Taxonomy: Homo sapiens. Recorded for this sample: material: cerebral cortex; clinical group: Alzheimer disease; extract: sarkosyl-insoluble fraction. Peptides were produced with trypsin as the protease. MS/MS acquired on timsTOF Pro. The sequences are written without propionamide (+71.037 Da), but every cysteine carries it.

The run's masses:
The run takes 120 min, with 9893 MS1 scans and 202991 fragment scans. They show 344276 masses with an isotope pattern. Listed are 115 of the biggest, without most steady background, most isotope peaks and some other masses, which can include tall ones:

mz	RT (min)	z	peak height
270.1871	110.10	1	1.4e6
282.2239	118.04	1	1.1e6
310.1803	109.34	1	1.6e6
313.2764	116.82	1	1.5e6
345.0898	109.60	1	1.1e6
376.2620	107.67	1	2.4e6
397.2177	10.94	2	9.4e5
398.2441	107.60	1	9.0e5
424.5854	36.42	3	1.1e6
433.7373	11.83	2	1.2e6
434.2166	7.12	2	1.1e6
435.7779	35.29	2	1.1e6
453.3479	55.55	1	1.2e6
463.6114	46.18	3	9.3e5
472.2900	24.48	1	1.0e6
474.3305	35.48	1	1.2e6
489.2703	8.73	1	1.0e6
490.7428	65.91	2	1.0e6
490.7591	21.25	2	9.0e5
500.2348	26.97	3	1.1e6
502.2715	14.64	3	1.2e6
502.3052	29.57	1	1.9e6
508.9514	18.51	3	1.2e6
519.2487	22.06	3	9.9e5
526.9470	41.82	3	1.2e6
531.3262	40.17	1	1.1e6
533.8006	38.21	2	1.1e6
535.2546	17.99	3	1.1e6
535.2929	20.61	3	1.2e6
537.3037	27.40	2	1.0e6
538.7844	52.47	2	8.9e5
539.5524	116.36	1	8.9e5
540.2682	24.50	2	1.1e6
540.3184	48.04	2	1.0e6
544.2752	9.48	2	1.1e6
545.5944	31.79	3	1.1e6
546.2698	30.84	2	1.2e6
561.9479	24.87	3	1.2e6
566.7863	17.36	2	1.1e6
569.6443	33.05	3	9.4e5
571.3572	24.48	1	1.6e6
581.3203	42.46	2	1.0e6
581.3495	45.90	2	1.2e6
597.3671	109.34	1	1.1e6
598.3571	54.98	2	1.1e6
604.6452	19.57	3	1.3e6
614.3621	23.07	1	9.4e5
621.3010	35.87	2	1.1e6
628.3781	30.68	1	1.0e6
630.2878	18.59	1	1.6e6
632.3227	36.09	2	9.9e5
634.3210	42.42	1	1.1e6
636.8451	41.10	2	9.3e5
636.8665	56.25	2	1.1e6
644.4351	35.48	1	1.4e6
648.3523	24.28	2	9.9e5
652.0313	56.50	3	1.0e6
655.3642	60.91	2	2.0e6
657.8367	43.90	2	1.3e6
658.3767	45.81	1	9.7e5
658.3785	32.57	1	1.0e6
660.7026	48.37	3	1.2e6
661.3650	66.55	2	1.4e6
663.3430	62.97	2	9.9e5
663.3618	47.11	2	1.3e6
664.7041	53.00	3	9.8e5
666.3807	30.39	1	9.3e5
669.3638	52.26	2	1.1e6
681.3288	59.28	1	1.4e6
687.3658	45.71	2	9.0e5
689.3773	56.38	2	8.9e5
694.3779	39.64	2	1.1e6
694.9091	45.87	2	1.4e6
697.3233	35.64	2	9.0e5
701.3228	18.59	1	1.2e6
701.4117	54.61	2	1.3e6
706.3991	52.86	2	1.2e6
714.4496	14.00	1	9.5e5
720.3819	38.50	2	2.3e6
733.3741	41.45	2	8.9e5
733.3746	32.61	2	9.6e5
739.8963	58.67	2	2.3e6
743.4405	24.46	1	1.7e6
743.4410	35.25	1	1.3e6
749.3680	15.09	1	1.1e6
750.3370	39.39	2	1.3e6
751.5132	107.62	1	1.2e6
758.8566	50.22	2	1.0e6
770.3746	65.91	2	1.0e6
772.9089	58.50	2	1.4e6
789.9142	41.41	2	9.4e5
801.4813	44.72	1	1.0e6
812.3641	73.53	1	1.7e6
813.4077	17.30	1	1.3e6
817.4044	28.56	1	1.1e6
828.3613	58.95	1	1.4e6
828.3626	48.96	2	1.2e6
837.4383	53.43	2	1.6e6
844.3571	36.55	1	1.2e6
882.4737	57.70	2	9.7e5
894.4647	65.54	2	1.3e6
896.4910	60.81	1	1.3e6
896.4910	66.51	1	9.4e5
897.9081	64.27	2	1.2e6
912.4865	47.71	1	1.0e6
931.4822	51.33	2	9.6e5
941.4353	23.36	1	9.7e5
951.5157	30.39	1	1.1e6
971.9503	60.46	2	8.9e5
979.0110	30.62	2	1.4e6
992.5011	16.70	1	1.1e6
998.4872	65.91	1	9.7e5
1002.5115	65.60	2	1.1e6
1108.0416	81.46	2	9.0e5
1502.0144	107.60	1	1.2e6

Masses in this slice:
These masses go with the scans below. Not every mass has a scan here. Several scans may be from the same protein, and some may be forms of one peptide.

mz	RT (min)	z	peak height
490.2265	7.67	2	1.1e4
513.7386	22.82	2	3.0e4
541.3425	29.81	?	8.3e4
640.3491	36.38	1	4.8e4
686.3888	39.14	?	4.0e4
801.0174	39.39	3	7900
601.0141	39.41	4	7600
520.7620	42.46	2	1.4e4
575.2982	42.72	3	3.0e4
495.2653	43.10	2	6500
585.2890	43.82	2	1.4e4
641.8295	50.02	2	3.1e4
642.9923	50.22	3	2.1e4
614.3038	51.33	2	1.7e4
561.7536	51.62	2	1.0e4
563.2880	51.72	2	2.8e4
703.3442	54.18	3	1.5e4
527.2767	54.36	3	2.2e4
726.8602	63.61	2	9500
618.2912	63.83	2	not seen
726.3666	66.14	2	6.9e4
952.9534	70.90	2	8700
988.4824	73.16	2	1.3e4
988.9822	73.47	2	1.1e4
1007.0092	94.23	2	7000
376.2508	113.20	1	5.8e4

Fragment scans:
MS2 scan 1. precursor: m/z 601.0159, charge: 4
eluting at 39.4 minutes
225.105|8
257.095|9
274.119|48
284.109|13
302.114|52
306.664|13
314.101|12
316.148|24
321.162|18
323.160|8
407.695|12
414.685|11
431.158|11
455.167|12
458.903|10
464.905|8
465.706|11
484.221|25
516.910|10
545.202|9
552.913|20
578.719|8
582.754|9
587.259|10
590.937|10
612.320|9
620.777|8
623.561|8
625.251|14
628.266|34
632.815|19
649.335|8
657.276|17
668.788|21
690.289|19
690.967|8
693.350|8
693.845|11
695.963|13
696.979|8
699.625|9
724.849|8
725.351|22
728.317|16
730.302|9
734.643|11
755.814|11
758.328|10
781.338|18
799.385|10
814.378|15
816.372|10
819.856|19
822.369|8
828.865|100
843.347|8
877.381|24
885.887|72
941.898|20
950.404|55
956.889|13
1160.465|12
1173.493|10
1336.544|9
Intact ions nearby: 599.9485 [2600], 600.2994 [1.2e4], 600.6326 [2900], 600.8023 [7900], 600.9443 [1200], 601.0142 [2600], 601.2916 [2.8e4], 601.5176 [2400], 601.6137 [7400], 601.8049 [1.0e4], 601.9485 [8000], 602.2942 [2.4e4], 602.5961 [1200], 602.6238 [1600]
Annotation: 321.162: y2 +CK; 484.221: y3 +Y; 612.320: y4 +K; 306.664: y4(2+); 814.378: y6 +SD; 407.695: y6(2+); 1173.493: y9 +EDD; 828.865: y13(2+); 552.913: y13(3+); 885.887: y14(2+) +N; 950.404: y15(2+) +E; 695.963: y16(3+) +W; 316.148: b3 +SLD; 578.719: y9-17(2+); 819.856: y13-18(2+); 877.381: y14-17(2+); 941.898: y15-17(2+); 728.317: b12-17(2+); 274.119: internal DW-28; 302.114: internal DW; 431.158: internal DWE; 545.202: internal DWEN
ID: SLDWENPTEREDDSDKYCK
Conf.: 0.99
Protein: Glycogen debranching enzyme (AGL, P35573)

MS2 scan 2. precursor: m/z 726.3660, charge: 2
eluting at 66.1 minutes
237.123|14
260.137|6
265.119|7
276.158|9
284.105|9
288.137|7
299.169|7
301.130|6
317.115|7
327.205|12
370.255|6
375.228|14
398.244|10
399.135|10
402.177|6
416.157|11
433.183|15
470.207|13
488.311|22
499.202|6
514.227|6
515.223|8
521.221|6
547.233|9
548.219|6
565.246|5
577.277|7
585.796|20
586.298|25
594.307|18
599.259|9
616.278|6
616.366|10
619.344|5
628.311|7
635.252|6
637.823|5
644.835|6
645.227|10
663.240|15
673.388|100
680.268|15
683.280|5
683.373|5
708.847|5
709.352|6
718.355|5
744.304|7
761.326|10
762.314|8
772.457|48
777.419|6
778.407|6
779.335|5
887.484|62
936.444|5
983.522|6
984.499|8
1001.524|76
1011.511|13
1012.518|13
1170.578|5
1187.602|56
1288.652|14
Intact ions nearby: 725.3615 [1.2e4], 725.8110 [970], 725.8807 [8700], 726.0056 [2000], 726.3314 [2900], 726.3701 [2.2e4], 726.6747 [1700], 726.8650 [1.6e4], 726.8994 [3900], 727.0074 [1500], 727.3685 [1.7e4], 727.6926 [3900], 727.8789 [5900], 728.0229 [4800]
Annotation: 276.158: y2 +EK; 375.228: y3 +V; 488.311: y4 +L; 616.366: y5 +Q; 673.388: y6 +G; 772.457: y7 +V; 887.484: y8 +D; 1001.524: y9 +N; 1187.602: y10 +W; 594.307: y10(2+); 1288.652: y11 +T; 644.835: y11(2+); 265.119: b2 +YT; 565.246: b4 +WN; 680.268: b5 +D; 779.335: b6 +V; 983.522: y9-18; 984.499: y9-17; 1170.578: y10-17; 585.796: y10-17(2+); 433.183: b3-18; 547.233: b4-18; 548.219: b4-17; 663.240: b5-17; 761.326: b6-18; 762.314: b6-17; 237.123: a2; 260.137: internal TW-28; 288.137: internal TW; 299.169: internal GQL; 301.130: internal WN; 402.177: internal TWN; 416.157: internal WND; 515.223: internal WNDV; 586.298: y10-17(2+) iso1
ID: YTWNDVGQLVEK
Conf.: 0.99
Protein: Glycogen debranching enzyme (AGL, P35573)

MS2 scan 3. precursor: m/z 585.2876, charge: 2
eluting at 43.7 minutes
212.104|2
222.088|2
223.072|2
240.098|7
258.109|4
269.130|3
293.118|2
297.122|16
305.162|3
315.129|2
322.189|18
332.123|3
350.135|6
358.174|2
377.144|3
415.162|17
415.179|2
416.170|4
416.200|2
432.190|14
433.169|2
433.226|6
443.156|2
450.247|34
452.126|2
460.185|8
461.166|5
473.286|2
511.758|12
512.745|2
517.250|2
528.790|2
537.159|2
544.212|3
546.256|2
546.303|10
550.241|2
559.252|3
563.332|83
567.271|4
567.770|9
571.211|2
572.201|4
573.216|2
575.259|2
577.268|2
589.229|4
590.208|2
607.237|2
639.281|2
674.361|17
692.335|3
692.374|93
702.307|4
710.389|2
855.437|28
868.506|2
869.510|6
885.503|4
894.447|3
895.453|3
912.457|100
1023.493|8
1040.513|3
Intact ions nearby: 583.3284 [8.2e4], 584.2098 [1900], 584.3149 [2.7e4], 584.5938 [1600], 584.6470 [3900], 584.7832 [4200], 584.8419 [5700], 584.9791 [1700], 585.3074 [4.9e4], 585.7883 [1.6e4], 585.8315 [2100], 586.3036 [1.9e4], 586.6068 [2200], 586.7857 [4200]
Annotation: 322.189: y2 +FR; 450.247: y3 +Q; 563.332: y4 +L; 692.374: y5 +E; 855.437: y6 +Y; 912.457: y7 +G; 1040.513: y8 +Q; 258.109: b2 +EQ; 315.129: b3 +G; 607.237: b5 +YE; 305.162: y2-17; 546.303: y4-17; 674.361: y5-18; 894.447: y7-18; 1023.493: y8-17; 511.758: y8-18(2+); 240.098: b2-18; 297.122: b3-18; 460.185: b4-18; 461.166: b4-17; 589.229: b5-18; 590.208: b5-17; 702.307: b6-18; 332.123: internal GYE-18; 350.135: internal GYE; 895.453: y7-18 iso1
ID: EQGYELQFR
Conf.: 0.99
Protein: Glycogen debranching enzyme (AGL, P35573)

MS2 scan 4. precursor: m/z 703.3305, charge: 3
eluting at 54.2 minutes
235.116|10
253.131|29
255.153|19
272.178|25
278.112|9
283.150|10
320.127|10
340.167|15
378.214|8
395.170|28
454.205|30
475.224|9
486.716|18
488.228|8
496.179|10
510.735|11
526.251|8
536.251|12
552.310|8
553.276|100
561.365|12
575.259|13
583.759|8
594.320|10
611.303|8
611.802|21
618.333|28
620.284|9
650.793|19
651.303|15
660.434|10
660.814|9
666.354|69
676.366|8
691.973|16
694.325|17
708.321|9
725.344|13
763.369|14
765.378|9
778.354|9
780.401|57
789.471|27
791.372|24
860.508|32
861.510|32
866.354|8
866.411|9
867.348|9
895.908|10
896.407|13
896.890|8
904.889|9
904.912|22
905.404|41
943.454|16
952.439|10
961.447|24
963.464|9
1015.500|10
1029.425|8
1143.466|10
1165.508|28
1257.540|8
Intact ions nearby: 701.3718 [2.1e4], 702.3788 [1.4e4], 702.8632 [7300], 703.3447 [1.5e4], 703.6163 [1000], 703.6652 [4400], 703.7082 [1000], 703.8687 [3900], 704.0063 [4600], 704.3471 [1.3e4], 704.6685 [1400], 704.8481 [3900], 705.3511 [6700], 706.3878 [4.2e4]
Annotation: 253.131: y2 +PH; 340.167: y3 +S; 454.205: y4 +N; 553.276: y5 +V; 666.354: y6 +L; 780.401: y7 +N; 943.454: y8 +Y; 904.912: y15(2+); 961.447: y16(2+) +I; 694.325: b5; 791.372: b6 +P; 1165.508: b9 +ECA; 778.354: b12(2+) +YNL; 536.251: y5-17; 763.369: y7-17; 650.793: y11-17(2+); 895.908: y15-18(2+); 896.407: y15-17(2+); 952.439: y16-18(2+); 272.178: a2; 278.112: internal YN; 395.170: internal QEH
ID: WIQEHPECAYNLVNSPH
Conf.: 0.99
Protein: Glycogen debranching enzyme (AGL, P35573)

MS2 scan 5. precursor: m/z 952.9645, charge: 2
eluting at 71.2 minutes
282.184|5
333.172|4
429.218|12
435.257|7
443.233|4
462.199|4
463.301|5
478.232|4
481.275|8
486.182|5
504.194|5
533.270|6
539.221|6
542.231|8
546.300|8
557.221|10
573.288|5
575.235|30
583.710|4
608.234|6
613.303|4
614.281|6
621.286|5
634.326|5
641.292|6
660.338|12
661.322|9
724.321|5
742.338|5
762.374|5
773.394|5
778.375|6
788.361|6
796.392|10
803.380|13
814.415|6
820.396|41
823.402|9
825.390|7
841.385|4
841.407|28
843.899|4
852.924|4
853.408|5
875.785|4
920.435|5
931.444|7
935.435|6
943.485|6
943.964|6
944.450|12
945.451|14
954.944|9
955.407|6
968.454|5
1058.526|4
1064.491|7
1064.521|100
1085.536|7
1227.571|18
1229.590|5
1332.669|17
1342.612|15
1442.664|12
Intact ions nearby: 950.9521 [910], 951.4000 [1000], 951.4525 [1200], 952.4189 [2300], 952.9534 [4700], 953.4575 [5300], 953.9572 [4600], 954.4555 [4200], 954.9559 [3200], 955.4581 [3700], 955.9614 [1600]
Annotation: 820.396: y7; 1064.521: y9 +PF; 1227.571: y10 +Y; 1442.664: y12 +TN; 803.380: y13(2+) +Y; 841.407: b7; 1085.536: b9 +PF; 843.899: y14-18(2+); 282.184: b3-18; 546.300: b5-18; 660.338: b6-18; 661.322: b6-17; 823.402: b7-18; 920.435: b8-18; 943.964: precursor-18(2+); 944.450: precursor-17(2+); 478.232: internal VYTN
ID: VTVYTNYPFPGETFNR
Conf.: 0.90
Protein: Glycogen debranching enzyme (AGL, P35573)

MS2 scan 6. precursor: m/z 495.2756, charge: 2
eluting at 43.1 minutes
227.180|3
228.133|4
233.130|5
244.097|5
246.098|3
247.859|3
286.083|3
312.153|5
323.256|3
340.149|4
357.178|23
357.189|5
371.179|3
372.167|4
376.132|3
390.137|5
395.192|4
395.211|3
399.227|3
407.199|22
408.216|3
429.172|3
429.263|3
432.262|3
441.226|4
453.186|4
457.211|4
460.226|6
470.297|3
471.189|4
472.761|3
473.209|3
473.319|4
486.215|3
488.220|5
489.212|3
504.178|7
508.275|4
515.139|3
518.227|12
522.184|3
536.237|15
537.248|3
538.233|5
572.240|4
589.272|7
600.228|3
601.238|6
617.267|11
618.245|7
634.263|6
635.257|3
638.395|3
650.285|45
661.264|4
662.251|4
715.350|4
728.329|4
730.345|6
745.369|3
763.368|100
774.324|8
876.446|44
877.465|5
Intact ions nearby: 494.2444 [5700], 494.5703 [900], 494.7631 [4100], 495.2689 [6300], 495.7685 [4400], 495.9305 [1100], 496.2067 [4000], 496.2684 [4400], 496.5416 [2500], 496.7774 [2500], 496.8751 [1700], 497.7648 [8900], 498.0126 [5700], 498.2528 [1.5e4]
Annotation: 407.199: y3 +MEK; 536.237: y4 +E; 650.285: y5 +N; 763.368: y6 +L; 876.446: y7 +L; 518.227: y4-18; 745.369: y6-18; 228.133: internal LN; 357.178: internal LNE; 390.137: internal EME; 488.220: internal LNEM; 504.178: internal NEME
ID: LLLNEMEK
Conf.: 0.99
Protein: Glycogen debranching enzyme (AGL, P35573)

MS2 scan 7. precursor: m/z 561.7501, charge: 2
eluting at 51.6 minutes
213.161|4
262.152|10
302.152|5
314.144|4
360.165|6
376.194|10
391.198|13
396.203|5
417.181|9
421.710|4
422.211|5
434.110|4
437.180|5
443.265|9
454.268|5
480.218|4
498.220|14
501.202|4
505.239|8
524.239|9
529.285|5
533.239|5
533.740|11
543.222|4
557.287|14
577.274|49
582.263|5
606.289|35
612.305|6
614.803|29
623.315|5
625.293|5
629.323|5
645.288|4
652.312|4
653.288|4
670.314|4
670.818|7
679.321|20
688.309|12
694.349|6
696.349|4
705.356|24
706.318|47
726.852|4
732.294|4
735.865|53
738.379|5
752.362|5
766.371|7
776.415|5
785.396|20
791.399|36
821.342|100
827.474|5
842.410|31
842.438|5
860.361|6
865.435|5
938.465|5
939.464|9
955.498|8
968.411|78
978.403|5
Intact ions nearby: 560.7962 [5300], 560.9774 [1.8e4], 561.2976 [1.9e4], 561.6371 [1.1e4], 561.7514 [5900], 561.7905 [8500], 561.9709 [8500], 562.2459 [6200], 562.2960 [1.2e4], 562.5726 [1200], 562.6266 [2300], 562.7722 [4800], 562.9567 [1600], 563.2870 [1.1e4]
Annotation: 262.152: y2 +SR; 391.198: y3 +E; 577.274: y4 +W; 706.318: y5 +E; 821.342: y6 +D; 968.411: y7 +F; 533.239: y8(2+) +P; 302.152: b3 +GPF; 417.181: b4 +D; 732.294: b6 +EW; 688.309: y5-18; 524.239: y8-18(2+)
ID: GPFDEWESR
Conf.: 0.99
Protein: Glycogen debranching enzyme (AGL, P35573)

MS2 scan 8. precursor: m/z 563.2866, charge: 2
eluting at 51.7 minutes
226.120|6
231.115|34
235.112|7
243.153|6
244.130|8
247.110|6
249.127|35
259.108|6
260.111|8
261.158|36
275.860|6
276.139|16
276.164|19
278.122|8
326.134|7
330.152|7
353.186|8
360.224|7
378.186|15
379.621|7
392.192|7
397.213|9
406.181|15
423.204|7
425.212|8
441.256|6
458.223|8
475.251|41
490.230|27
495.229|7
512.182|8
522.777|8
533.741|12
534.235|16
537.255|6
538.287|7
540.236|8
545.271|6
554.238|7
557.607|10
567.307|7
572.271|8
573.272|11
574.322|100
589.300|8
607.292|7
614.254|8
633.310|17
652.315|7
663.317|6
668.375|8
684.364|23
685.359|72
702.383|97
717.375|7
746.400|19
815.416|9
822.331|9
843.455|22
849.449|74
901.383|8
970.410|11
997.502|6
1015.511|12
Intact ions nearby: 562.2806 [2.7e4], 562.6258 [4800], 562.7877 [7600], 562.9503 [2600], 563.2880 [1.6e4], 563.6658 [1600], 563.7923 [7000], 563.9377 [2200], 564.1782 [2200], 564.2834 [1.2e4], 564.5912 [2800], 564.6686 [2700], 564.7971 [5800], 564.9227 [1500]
Annotation: 261.158: y2 +NK; 360.224: y3 +V; 475.251: y4 +D; 574.322: y5 +V; 702.383: y6 +Q; 849.449: y7 +F; 244.130: y2-17; 458.223: y4-17; 684.364: y6-18; 685.359: y6-17; 259.108: b2-18; 406.181: b3-18; 534.235: b4-18; 633.310: b5-18; 249.127: a2; 423.204: internal FFQ; 490.230: internal FQVD
ID: EFFQVDVNK
Conf.: 0.99
Protein: Glycogen debranching enzyme (AGL, P35573)

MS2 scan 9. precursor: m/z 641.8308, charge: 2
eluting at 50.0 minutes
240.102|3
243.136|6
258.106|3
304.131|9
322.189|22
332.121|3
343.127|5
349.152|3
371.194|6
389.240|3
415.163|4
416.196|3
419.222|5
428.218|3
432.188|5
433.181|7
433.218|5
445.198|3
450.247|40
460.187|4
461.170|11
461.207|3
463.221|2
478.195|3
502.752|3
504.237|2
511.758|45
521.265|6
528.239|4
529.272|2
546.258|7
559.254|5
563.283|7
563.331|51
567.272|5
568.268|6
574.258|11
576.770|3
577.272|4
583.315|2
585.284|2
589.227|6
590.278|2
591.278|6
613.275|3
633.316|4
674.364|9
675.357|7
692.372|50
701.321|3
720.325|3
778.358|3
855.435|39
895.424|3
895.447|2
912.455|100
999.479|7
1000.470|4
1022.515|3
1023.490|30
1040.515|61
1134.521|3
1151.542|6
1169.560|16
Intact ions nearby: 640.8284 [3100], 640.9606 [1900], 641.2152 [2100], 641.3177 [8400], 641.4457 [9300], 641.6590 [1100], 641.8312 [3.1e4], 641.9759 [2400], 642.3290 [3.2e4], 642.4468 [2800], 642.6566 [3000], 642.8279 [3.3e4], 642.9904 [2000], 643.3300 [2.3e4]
Against scan 3, this peptide measures about 113.09 Da heavier. Recurring here: scan 3's y2, y3, y4, y5, y6, y7 and y8. Moved by the same mass: scan 3's b2 to 371.194 (b3 here), b3 to 428.218 (b4 here), b5 to 720.325 (b6 here).
Annotation: 322.189: y2 +FR; 450.247: y3 +Q; 563.331: y4 +L; 692.372: y5 +E; 855.435: y6 +Y; 912.455: y7 +G; 1040.515: y8 +Q; 1169.560: y9 +E; 585.284: y9(2+); 243.136: b2 +LE; 371.194: b3 +Q; 428.218: b4 +G; 591.278: b5 +Y; 720.325: b6 +E; 433.218: y3-17; 674.364: y5-18; 675.357: y5-17; 419.222: y6-18(2+); 895.424: y7-17; 1022.515: y8-18; 1023.490: y8-17; 511.758: y8-18(2+); 1151.542: y9-18; 576.770: y9-17(2+); 574.258: b5-17; 563.283: a5; 633.316: precursor-17(2+); 349.152: internal QGY; 463.221: internal GYEL; 478.195: internal EQGY
ID: LEQGYELQFR
Conf.: 0.99
Protein: Glycogen debranching enzyme (AGL, P35573)

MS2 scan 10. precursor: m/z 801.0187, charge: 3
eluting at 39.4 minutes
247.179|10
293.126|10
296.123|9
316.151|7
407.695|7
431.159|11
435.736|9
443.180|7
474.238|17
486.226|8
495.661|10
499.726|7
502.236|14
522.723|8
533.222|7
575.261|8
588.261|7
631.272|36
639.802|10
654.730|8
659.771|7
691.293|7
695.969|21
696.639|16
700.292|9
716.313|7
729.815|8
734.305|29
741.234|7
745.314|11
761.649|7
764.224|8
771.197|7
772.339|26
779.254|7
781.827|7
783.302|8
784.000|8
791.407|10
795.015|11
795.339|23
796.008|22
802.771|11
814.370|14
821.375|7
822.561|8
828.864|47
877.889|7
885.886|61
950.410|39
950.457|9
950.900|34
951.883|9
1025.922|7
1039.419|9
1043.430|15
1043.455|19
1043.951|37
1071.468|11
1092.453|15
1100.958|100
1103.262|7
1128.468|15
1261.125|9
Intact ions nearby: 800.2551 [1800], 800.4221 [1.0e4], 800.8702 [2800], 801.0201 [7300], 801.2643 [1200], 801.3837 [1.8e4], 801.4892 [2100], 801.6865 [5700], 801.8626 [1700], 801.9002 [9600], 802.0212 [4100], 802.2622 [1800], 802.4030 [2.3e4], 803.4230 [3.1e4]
The same neutral mass as scan 1, at another charge and at about the same time. Shared peaks include that scan's b3, y6, y6(2+), y13(2+), y14(2+), y15(2+) and y16(3+).
Annotation: 814.370: y6; 407.695: y6(2+); 522.723: y8(2+) +DD; 729.815: y11(2+) +ERE; 828.864: y13(2+) +PT; 885.886: y14(2+) +N; 950.410: y15(2+) +E; 1043.455: y16(2+) +W; 695.969: y16(3+); 1100.958: y17(2+) +D; 734.305: y17(3+); 316.151: b3 +SLD; 502.236: b4 +W; 631.272: b5 +E; 745.314: b6 +N; 1092.453: y17-17(2+); 950.900: b16-17(2+); 474.238: a4; 795.015: precursor-18(3+); 795.339: precursor-17(3+); 431.159: internal DWE; 1043.951: y16(2+) iso1
ID: SLDWENPTEREDDSDKYCK
Conf.: 0.90
Protein: Glycogen debranching enzyme (AGL, P35573)

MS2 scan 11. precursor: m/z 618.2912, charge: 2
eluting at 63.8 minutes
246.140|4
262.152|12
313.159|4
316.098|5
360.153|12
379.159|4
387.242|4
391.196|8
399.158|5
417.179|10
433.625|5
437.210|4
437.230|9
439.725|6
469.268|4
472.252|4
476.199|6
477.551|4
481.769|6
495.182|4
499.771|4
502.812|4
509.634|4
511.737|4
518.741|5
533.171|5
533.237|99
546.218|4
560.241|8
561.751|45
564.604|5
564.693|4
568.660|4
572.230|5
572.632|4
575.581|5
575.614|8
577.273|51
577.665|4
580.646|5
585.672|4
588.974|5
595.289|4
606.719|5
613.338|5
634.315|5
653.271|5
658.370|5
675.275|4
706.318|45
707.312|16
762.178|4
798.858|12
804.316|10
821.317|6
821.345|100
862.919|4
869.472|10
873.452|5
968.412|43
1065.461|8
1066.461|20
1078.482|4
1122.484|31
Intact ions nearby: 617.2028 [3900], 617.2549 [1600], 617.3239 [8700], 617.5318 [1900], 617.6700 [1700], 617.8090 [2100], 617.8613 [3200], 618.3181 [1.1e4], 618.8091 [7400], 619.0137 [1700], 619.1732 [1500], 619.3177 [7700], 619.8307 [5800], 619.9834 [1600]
Compared with scan 7, this peptide measures about 113.08 Da heavier. Recurring here: that scan's y2, y3, y4, y5, y6, y7 and y8(2+).
Annotation: 262.152: y2 +SR; 391.196: y3 +E; 577.273: y4 +W; 706.318: y5 +E; 821.345: y6 +D; 968.412: y7 +F; 1065.461: y8 +P; 533.237: y8(2+); 1122.484: y9 +G; 561.751: y9(2+); 560.241: y4-17; 804.316: y6-17; 476.199: y7-17(2+); 417.179: internal GPFD; 675.275: internal PFDEW
ID: LGPFDEWESR
Conf.: 0.99
Protein: Glycogen debranching enzyme (AGL, P35573)

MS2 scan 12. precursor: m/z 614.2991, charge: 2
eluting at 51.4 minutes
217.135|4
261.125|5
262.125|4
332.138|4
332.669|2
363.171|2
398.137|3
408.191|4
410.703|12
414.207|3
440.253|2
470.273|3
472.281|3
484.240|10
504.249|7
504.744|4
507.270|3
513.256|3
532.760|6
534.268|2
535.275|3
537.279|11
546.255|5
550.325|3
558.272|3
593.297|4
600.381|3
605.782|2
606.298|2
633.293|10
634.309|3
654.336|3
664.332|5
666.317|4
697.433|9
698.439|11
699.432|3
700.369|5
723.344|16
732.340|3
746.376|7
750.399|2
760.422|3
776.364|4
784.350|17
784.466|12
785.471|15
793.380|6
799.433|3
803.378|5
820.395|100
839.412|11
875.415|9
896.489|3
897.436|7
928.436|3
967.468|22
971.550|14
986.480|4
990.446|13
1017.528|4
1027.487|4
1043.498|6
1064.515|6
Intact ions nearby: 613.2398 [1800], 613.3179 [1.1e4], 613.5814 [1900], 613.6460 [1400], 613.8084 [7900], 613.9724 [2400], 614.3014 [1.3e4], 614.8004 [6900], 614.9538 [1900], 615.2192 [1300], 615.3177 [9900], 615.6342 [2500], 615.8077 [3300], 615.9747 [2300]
Annotation: 537.279: y4; 666.317: y5 +E; 723.344: y6 +G; 820.395: y7 +P; 410.703: y7(2+); 967.468: y8 +F; 484.240: y8(2+); 1064.515: y9 +P; 532.760: y9(2+); 261.125: b2 +YP; 408.191: b3 +F; 803.378: y7-17; 605.782: precursor-17(2+)
ID: YPFPGETFNR
Conf.: 0.99
Protein: Glycogen debranching enzyme (AGL, P35573)

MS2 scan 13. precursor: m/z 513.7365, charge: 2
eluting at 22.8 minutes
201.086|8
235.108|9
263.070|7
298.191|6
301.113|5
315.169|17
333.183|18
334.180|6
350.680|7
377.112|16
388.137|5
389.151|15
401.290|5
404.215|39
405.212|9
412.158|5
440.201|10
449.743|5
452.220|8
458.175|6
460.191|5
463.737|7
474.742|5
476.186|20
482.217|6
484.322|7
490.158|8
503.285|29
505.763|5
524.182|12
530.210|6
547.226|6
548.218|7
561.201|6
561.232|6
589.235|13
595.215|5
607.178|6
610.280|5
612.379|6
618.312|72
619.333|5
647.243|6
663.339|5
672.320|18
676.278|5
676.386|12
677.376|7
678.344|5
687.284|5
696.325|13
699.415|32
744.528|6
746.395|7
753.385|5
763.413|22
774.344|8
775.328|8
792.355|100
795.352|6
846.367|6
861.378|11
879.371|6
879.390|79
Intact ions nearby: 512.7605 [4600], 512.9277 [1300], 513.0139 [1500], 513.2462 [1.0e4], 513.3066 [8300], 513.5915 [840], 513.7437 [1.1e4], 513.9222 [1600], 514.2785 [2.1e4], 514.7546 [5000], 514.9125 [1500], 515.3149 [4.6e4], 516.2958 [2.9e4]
Annotation: 404.215: y4; 503.285: y5 +V; 618.312: y6 +D; 792.355: y7 +C; 879.390: y8 +S; 440.201: y8(2+); 235.108: b2 +FS; 524.182: b4 +CD; 315.169: y3-18; 774.344: y7-18; 775.328: y7-17; 861.378: y8-18; 676.278: b6-18; 201.086: internal AE; 377.112: internal SCD; 389.151: internal CDV; 460.191: internal CDVA; 476.186: internal SCDV
ID: FSCDVAEGK
Conf.: 0.99
Protein: Glycogen debranching enzyme (AGL, P35573)

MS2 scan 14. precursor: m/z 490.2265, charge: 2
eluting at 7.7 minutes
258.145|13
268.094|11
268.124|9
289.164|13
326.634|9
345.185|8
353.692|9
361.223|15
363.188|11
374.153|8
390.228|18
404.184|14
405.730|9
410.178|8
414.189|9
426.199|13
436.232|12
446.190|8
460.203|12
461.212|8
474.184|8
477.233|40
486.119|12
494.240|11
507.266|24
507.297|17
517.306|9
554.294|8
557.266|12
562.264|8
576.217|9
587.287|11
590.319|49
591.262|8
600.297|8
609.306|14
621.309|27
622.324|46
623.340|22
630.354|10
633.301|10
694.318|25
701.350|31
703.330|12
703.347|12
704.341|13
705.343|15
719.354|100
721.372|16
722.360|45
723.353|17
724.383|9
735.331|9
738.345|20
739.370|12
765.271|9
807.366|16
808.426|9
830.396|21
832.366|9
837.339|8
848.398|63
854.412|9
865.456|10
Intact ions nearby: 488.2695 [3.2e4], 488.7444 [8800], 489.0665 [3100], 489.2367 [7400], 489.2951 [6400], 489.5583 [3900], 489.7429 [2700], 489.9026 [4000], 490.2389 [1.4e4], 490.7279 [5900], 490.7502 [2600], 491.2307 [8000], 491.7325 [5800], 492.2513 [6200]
Annotation: 363.188: y3 +SEK; 477.233: y4 +N; 590.319: y5 +L; 719.354: y6 +E; 848.398: y7 +E; 258.145: y2-18; 460.203: y4-17; 701.350: y6-18; 830.396: y7-18
ID: MEELNSEK
Conf.: 0.99
Protein: Glycogen debranching enzyme (AGL, P35573)

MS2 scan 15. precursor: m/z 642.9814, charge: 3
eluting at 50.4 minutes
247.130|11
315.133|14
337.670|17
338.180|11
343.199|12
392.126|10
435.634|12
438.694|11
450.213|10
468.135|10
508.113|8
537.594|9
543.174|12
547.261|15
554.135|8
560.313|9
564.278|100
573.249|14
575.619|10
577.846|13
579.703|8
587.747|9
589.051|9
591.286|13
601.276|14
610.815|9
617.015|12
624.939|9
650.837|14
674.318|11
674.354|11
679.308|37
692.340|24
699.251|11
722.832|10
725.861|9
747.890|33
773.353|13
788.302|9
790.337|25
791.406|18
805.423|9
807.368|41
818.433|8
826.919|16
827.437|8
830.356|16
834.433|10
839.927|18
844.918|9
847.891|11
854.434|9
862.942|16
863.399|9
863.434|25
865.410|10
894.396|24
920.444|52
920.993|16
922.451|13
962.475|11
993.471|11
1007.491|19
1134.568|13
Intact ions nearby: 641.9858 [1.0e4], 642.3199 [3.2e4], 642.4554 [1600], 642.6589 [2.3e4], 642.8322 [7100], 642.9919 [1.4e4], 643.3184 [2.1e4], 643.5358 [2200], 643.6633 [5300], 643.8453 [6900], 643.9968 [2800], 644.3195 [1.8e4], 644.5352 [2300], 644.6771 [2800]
Annotation: 338.180: y2 +YR; 564.278: y4 +PE; 679.308: y5 +D; 807.368: y6 +Q; 920.444: y7 +I; 1134.568: y9 +TI; 862.942: y14(2+); 894.396: b8; 1007.491: b9 +I; 547.261: y4-17; 790.337: y6-17; 747.890: y12-18(2+); 854.434: y14-17(2+); 438.694: b8-18(2+); 591.286: internal PN[+0.9840]QHL; 692.340: internal PN[+0.9840]QHLT
ID: SDPN[+0.9840]QHLTIIQDPEYR
Conf.: 0.70
Runners-up: SDPNQ[+0.9840]HLTIIQDPEYR [0.20]
These differ only in where the modification sits.
Protein: Glycogen debranching enzyme (AGL, P35573)

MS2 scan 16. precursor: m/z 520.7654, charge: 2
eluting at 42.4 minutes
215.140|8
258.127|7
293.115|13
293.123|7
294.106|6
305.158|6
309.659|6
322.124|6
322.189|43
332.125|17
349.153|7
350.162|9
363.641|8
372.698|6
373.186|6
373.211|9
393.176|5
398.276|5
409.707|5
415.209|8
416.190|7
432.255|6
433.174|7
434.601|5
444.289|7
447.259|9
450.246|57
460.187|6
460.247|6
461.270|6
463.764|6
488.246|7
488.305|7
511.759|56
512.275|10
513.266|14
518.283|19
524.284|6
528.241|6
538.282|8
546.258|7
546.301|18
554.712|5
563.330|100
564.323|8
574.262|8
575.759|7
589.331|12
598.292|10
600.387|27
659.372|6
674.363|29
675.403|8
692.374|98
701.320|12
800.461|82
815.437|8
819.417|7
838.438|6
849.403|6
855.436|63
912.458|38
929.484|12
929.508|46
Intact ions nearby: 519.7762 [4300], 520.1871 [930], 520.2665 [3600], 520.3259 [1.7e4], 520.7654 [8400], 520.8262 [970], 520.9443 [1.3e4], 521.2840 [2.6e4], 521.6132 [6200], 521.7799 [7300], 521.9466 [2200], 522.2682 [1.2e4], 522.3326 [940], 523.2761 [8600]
Against scan 3, the neutral mass is about 129.04 Da lighter. The peaks in common include that scan's y2, y3, y4, y5, y6 and y7.
Annotation: 322.189: y2 +FR; 450.246: y3 +Q; 563.330: y4 +L; 692.374: y5 +E; 855.436: y6 +Y; 912.458: y7 +G; 349.153: b3 +QGY; 305.158: y2-17; 546.301: y4-17; 674.363: y5-18; 332.125: b3-17; 460.187: b4-18; 701.320: b6-18; 511.759: precursor-18(2+); 293.115: internal YE
ID: QGYELQFR
Conf.: 0.99
Protein: Glycogen debranching enzyme (AGL, P35573)

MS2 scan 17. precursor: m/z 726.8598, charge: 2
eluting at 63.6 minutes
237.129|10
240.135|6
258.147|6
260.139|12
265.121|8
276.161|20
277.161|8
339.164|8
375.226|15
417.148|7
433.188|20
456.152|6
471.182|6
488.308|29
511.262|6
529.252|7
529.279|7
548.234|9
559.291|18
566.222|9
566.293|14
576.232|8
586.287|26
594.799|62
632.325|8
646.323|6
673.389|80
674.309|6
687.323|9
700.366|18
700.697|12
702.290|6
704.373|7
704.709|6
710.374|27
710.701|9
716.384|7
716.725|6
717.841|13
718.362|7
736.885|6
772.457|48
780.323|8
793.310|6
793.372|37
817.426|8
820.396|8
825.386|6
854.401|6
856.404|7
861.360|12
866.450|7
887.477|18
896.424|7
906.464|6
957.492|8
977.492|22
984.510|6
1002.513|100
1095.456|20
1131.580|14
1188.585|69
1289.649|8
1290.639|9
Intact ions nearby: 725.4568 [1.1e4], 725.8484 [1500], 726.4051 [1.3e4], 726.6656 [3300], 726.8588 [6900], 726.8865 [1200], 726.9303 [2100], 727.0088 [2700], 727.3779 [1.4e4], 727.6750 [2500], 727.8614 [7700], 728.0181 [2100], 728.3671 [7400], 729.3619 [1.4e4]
Compared with scan 2, this peptide measures about 0.99 Da heavier. The peaks in common include that scan's b2, y3, y4, y6, y7 and y8. Moved by the same mass, divided by the ion's charge: scan 2's b4 to 566.222, b6 to 780.323, y9 to 1002.513, y10 to 1188.585, y10(2+) to 594.799.
Annotation: 375.226: y3 +VEK; 488.308: y4 +L; 673.389: y6 +GQ; 772.457: y7 +V; 887.477: y8 +D; 1002.513: y9 +N[+0.9840]; 1188.585: y10 +W; 594.799: y10(2+); 1289.649: y11 +T; 265.121: b2 +YT; 566.222: b4 +WN[+0.9840]; 780.323: b6 +DV; 258.147: y2-18; 984.510: y9-18; 586.287: y10-17(2+); 433.188: b3-18; 717.841: precursor-18(2+)
ID: YTWN[+0.9840]DVGQLVEK
Conf.: 0.99
Protein: Glycogen debranching enzyme (AGL, P35573)

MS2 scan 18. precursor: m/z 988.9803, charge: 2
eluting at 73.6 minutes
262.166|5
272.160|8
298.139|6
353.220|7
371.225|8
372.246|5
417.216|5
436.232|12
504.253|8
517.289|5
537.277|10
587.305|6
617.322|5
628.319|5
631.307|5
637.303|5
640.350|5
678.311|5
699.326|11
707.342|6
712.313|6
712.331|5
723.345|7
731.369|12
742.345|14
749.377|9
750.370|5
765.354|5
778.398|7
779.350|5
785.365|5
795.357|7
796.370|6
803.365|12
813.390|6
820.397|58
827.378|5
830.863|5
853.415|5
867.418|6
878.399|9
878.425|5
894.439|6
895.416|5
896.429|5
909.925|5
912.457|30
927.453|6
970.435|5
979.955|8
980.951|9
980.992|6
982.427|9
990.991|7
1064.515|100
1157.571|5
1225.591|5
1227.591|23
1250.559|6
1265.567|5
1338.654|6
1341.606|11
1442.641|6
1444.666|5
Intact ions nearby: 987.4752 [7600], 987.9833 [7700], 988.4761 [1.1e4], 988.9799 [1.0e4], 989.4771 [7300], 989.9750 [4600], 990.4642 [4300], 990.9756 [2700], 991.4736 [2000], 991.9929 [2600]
Annotation: 436.232: y3 +FNR; 537.277: y4 +T; 723.345: y6 +GE; 820.397: y7 +P; 1064.515: y9 +PF; 1227.591: y10 +Y; 1341.606: y11 +N; 803.365: y13(2+) +YT; 272.160: b3 +AVT; 371.225: b4 +V; 749.377: b7 +YTN; 912.457: b8 +Y; 353.220: b4-18; 617.322: b6-18; 731.369: b7-18; 894.439: b8-18; 895.416: b8-17; 979.955: precursor-17(2+)
ID: AVTVYTNYPFPGETFNR selected as M+1
Conf.: 0.90
Protein: Glycogen debranching enzyme (AGL, P35573)

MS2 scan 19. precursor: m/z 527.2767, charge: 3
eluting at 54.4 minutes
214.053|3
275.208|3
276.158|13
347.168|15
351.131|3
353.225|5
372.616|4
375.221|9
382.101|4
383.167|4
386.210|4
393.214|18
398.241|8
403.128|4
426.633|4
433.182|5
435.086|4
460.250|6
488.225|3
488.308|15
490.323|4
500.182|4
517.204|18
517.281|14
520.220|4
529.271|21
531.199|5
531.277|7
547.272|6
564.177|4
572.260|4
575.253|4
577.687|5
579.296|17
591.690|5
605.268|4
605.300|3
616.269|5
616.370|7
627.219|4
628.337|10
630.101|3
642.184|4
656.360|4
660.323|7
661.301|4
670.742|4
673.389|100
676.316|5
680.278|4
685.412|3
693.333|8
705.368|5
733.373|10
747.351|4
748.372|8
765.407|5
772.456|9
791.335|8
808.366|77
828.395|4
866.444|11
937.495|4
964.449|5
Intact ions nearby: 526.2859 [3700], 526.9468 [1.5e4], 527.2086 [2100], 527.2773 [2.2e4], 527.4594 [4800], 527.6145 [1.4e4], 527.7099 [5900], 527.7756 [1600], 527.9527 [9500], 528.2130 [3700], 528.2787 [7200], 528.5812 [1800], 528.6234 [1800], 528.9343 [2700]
Against scan 2, this peptide measures about 128.09 Da heavier. The peaks in common include that scan's y2, y3, y4, y5, y6 and y7. Shifted by that mass: that scan's b2 to 393.214 (b3 here), b4 to 693.333 (b5 here), b5 to 808.366 (b6 here).
Annotation: 276.158: y2 +EK; 375.221: y3 +V; 488.308: y4 +L; 616.370: y5 +Q; 673.389: y6 +G; 772.456: y7 +V; 393.214: b3 +KYT; 579.296: b4 +W; 693.333: b5 +N; 347.168: b5(2+); 808.366: b6 +D; 964.449: b8 +VG; 656.360: y6-17; 676.316: b5-17; 791.335: b6-17; 398.241: internal VGQL; 517.204: internal TWND
ID: KYTWNDVGQLVEK
Conf.: 0.99
Protein: Glycogen debranching enzyme (AGL, P35573)

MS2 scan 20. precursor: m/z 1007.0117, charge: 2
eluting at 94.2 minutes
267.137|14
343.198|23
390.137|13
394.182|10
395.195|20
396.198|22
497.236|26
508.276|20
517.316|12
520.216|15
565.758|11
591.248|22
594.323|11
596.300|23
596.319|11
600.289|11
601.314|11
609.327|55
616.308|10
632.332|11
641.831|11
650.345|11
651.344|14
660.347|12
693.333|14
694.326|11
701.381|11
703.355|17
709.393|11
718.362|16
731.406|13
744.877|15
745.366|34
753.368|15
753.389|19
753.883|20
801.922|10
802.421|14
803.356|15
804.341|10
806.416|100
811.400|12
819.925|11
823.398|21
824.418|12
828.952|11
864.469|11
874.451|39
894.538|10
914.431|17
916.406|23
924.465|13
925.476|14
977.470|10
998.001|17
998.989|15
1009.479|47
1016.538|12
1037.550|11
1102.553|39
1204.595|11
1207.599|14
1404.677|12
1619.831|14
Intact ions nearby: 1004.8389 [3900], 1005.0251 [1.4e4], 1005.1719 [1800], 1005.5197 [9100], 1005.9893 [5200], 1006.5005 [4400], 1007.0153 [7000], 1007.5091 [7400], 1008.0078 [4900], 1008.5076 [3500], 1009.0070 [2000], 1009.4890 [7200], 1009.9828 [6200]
Annotation: 267.137: y2 +TF; 395.195: y3 +Q; 508.276: y4 +L; 609.327: y5 +T; 1207.599: y10; 693.333: b7; 806.416: b8 +L; 1016.538: b10 +PL; 1404.677: b13 +DCV; 753.368: b14(2+) +T; 924.465: b17(2+) +LQT; 694.326: b13-17(2+); 998.001: precursor-18(2+); 343.198: internal TLQ
ID: VGADNHVLPLDCVTLQTF
Conf.: 0.90
Protein: Glycogen debranching enzyme (AGL, P35573)

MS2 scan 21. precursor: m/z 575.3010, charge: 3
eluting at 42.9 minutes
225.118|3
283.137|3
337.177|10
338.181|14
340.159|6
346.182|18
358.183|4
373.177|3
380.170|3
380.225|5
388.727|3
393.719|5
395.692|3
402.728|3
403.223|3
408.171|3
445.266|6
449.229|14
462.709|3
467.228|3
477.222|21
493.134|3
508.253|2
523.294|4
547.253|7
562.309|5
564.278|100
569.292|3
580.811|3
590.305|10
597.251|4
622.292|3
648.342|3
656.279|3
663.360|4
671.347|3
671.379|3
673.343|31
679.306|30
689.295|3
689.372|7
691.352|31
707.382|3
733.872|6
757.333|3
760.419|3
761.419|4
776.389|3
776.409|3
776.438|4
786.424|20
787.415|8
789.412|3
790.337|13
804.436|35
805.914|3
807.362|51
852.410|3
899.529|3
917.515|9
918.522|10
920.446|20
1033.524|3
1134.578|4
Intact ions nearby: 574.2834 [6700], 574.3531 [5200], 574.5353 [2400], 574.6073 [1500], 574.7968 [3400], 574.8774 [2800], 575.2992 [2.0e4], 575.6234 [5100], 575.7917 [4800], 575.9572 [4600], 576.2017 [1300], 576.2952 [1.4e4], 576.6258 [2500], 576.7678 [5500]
Annotation: 338.181: y2 +YR; 467.228: y3 +E; 564.278: y4 +P; 679.306: y5 +D; 807.362: y6 +Q; 920.446: y7 +I; 1033.524: y8 +I; 1134.578: y9 +T; 340.159: b3 +PNQ; 477.222: b4 +H; 590.305: b5 +L; 691.352: b6 +T; 346.182: b6(2+); 804.436: b7 +I; 402.728: b7(2+); 917.515: b8 +I; 523.294: b9(2+) +Q; 580.811: b10(2+) +D; 547.253: y4-17; 790.337: y6-17; 673.343: b6-18; 337.177: b6-18(2+); 786.424: b7-18; 787.415: b7-17; 393.719: b7-18(2+); 449.229: a4; 562.309: a5; 663.360: a6; 776.438: a7; 569.292: precursor-18(3+); 380.170: internal NQH; 918.522: b8 iso1
ID: PNQHLTIIQDPEYR
Conf.: 0.99
Protein: Glycogen debranching enzyme (AGL, P35573)

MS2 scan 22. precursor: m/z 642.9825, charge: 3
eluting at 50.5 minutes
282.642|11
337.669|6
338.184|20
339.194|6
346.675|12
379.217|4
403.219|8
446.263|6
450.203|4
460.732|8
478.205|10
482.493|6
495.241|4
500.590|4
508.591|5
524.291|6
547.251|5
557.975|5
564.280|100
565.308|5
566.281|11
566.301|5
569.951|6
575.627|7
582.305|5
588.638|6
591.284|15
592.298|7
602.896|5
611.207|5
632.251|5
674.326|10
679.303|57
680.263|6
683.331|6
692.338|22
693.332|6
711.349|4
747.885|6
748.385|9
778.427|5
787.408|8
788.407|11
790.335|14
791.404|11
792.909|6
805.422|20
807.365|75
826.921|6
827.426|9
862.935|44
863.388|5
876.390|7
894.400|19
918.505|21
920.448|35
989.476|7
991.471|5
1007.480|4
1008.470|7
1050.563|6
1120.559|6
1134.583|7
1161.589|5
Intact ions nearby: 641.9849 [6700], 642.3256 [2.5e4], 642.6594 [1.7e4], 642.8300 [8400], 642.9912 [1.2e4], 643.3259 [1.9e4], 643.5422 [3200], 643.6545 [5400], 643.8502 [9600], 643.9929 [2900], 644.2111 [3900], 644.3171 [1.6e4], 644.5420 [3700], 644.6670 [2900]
Compared with scan 21, the neutral mass is about 203.04 Da heavier. Shared peaks include that scan's y2, y4, y5, y6, y7 and y9. Moved by the same mass: scan 21's b4 to 680.263 (b6 here), b6 to 894.400 (b8 here), b7 to 1007.480 (b9 here), b8 to 1120.559 (b10 here).
Annotation: 338.184: y2 +YR; 564.280: y4 +PE; 282.642: y4(2+); 679.303: y5 +D; 807.365: y6 +Q; 920.448: y7 +I; 460.732: y7(2+); 1134.583: y9 +TI; 862.935: y14(2+); 575.627: y14(3+); 680.263: b6; 894.400: b8 +LT; 1007.480: b9 +I; 1120.559: b10 +I; 450.203: y3-17; 547.251: y4-17; 790.335: y6-17; 747.885: y12-18(2+); 748.385: y12-17(2+); 876.390: b8-18; 989.476: b9-18; 495.241: b9-18(2+); 478.205: internal PN[+0.9840]QH; 692.338: internal PN[+0.9840]QHLT
ID: SDPN[+0.9840]QHLTIIQDPEYR
Conf.: 0.75
Runners-up: SDPNQ[+0.9840]HLTIIQDPEYR [0.20]
These differ only in where the modification sits.
Protein: Glycogen debranching enzyme (AGL, P35573)

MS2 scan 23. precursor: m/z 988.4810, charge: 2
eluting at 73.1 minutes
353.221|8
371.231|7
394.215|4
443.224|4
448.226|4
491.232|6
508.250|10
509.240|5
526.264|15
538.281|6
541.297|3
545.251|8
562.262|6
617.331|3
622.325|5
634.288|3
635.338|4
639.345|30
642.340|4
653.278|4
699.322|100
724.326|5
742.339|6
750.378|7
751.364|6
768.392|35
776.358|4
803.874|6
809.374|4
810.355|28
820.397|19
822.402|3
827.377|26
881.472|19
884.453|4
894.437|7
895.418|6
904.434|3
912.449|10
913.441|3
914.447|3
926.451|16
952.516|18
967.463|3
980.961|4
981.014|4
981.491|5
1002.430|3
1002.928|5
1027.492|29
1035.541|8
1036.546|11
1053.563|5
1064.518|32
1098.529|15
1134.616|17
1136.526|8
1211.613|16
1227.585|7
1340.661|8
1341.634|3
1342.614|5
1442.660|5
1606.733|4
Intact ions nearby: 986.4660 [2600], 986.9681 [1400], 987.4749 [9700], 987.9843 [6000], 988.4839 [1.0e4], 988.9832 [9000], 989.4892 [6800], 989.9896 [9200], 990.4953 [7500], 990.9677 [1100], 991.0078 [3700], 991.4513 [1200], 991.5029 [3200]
Compared with scan 5, this peptide measures about 71.03 Da heavier. Shared peaks include scan 5's y7, y9, y10 and y12. Moved by the same mass: scan 5's b7 to 912.449 (b8 here).
Annotation: 820.397: y7; 967.463: y8 +F; 1064.518: y9 +P; 1227.585: y10 +Y; 1341.634: y11 +N; 1442.660: y12 +T; 371.231: b4; 635.338: b6 +YT; 912.449: b8 +NY; 353.221: b4-18; 617.331: b6-18; 894.437: b8-18; 895.418: b8-17; 884.453: a8
ID: AVTVYTNYPFPGETFNR
Conf.: 0.90
Protein: Glycogen debranching enzyme (AGL, P35573)

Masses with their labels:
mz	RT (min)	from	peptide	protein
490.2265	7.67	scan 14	MEELNSEK	AGL
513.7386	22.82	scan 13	FSCDVAEGK	AGL
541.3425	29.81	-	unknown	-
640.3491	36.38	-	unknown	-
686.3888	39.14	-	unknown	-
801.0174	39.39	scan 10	SLDWENPTEREDDSDKYCK	AGL
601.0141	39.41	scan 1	SLDWENPTEREDDSDKYCK	AGL
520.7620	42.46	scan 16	QGYELQFR	AGL
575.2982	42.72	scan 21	PNQHLTIIQDPEYR	AGL
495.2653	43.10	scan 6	LLLNEMEK	AGL
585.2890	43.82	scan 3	EQGYELQFR	AGL
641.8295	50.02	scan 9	LEQGYELQFR	AGL
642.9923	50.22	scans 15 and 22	SDPN[+0.9840]QHLTIIQDPEYR (site uncertain)	AGL
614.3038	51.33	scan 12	YPFPGETFNR	AGL
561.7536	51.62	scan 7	GPFDEWESR	AGL
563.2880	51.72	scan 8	EFFQVDVNK	AGL
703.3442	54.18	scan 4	WIQEHPECAYNLVNSPH	AGL
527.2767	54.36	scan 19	KYTWNDVGQLVEK	AGL
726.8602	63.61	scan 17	YTWN[+0.9840]DVGQLVEK	AGL
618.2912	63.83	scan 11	LGPFDEWESR	AGL
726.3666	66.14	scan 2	YTWNDVGQLVEK	AGL
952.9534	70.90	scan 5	VTVYTNYPFPGETFNR	AGL
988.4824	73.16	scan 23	AVTVYTNYPFPGETFNR	AGL
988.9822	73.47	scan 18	AVTVYTNYPFPGETFNR selected as M+1	AGL
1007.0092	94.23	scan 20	VGADNHVLPLDCVTLQTF	AGL
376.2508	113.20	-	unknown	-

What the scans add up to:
- Scans 1, 2, 3, 4, 5, 6, 7, 8, 9, 10, 11, 12, 13, 14, 15, 16, 17, 18, 19, 20, 21, 22 and 23: 19 peptides of Glycogen debranching enzyme (AGL, P35573). These scans cover residues 10-17, 25-34, 43-59, 64-82, 115-132, 137-146, 191-203, 227-243, 257-265, 300-308, 327-342 and 378-385 of its 1532 residues.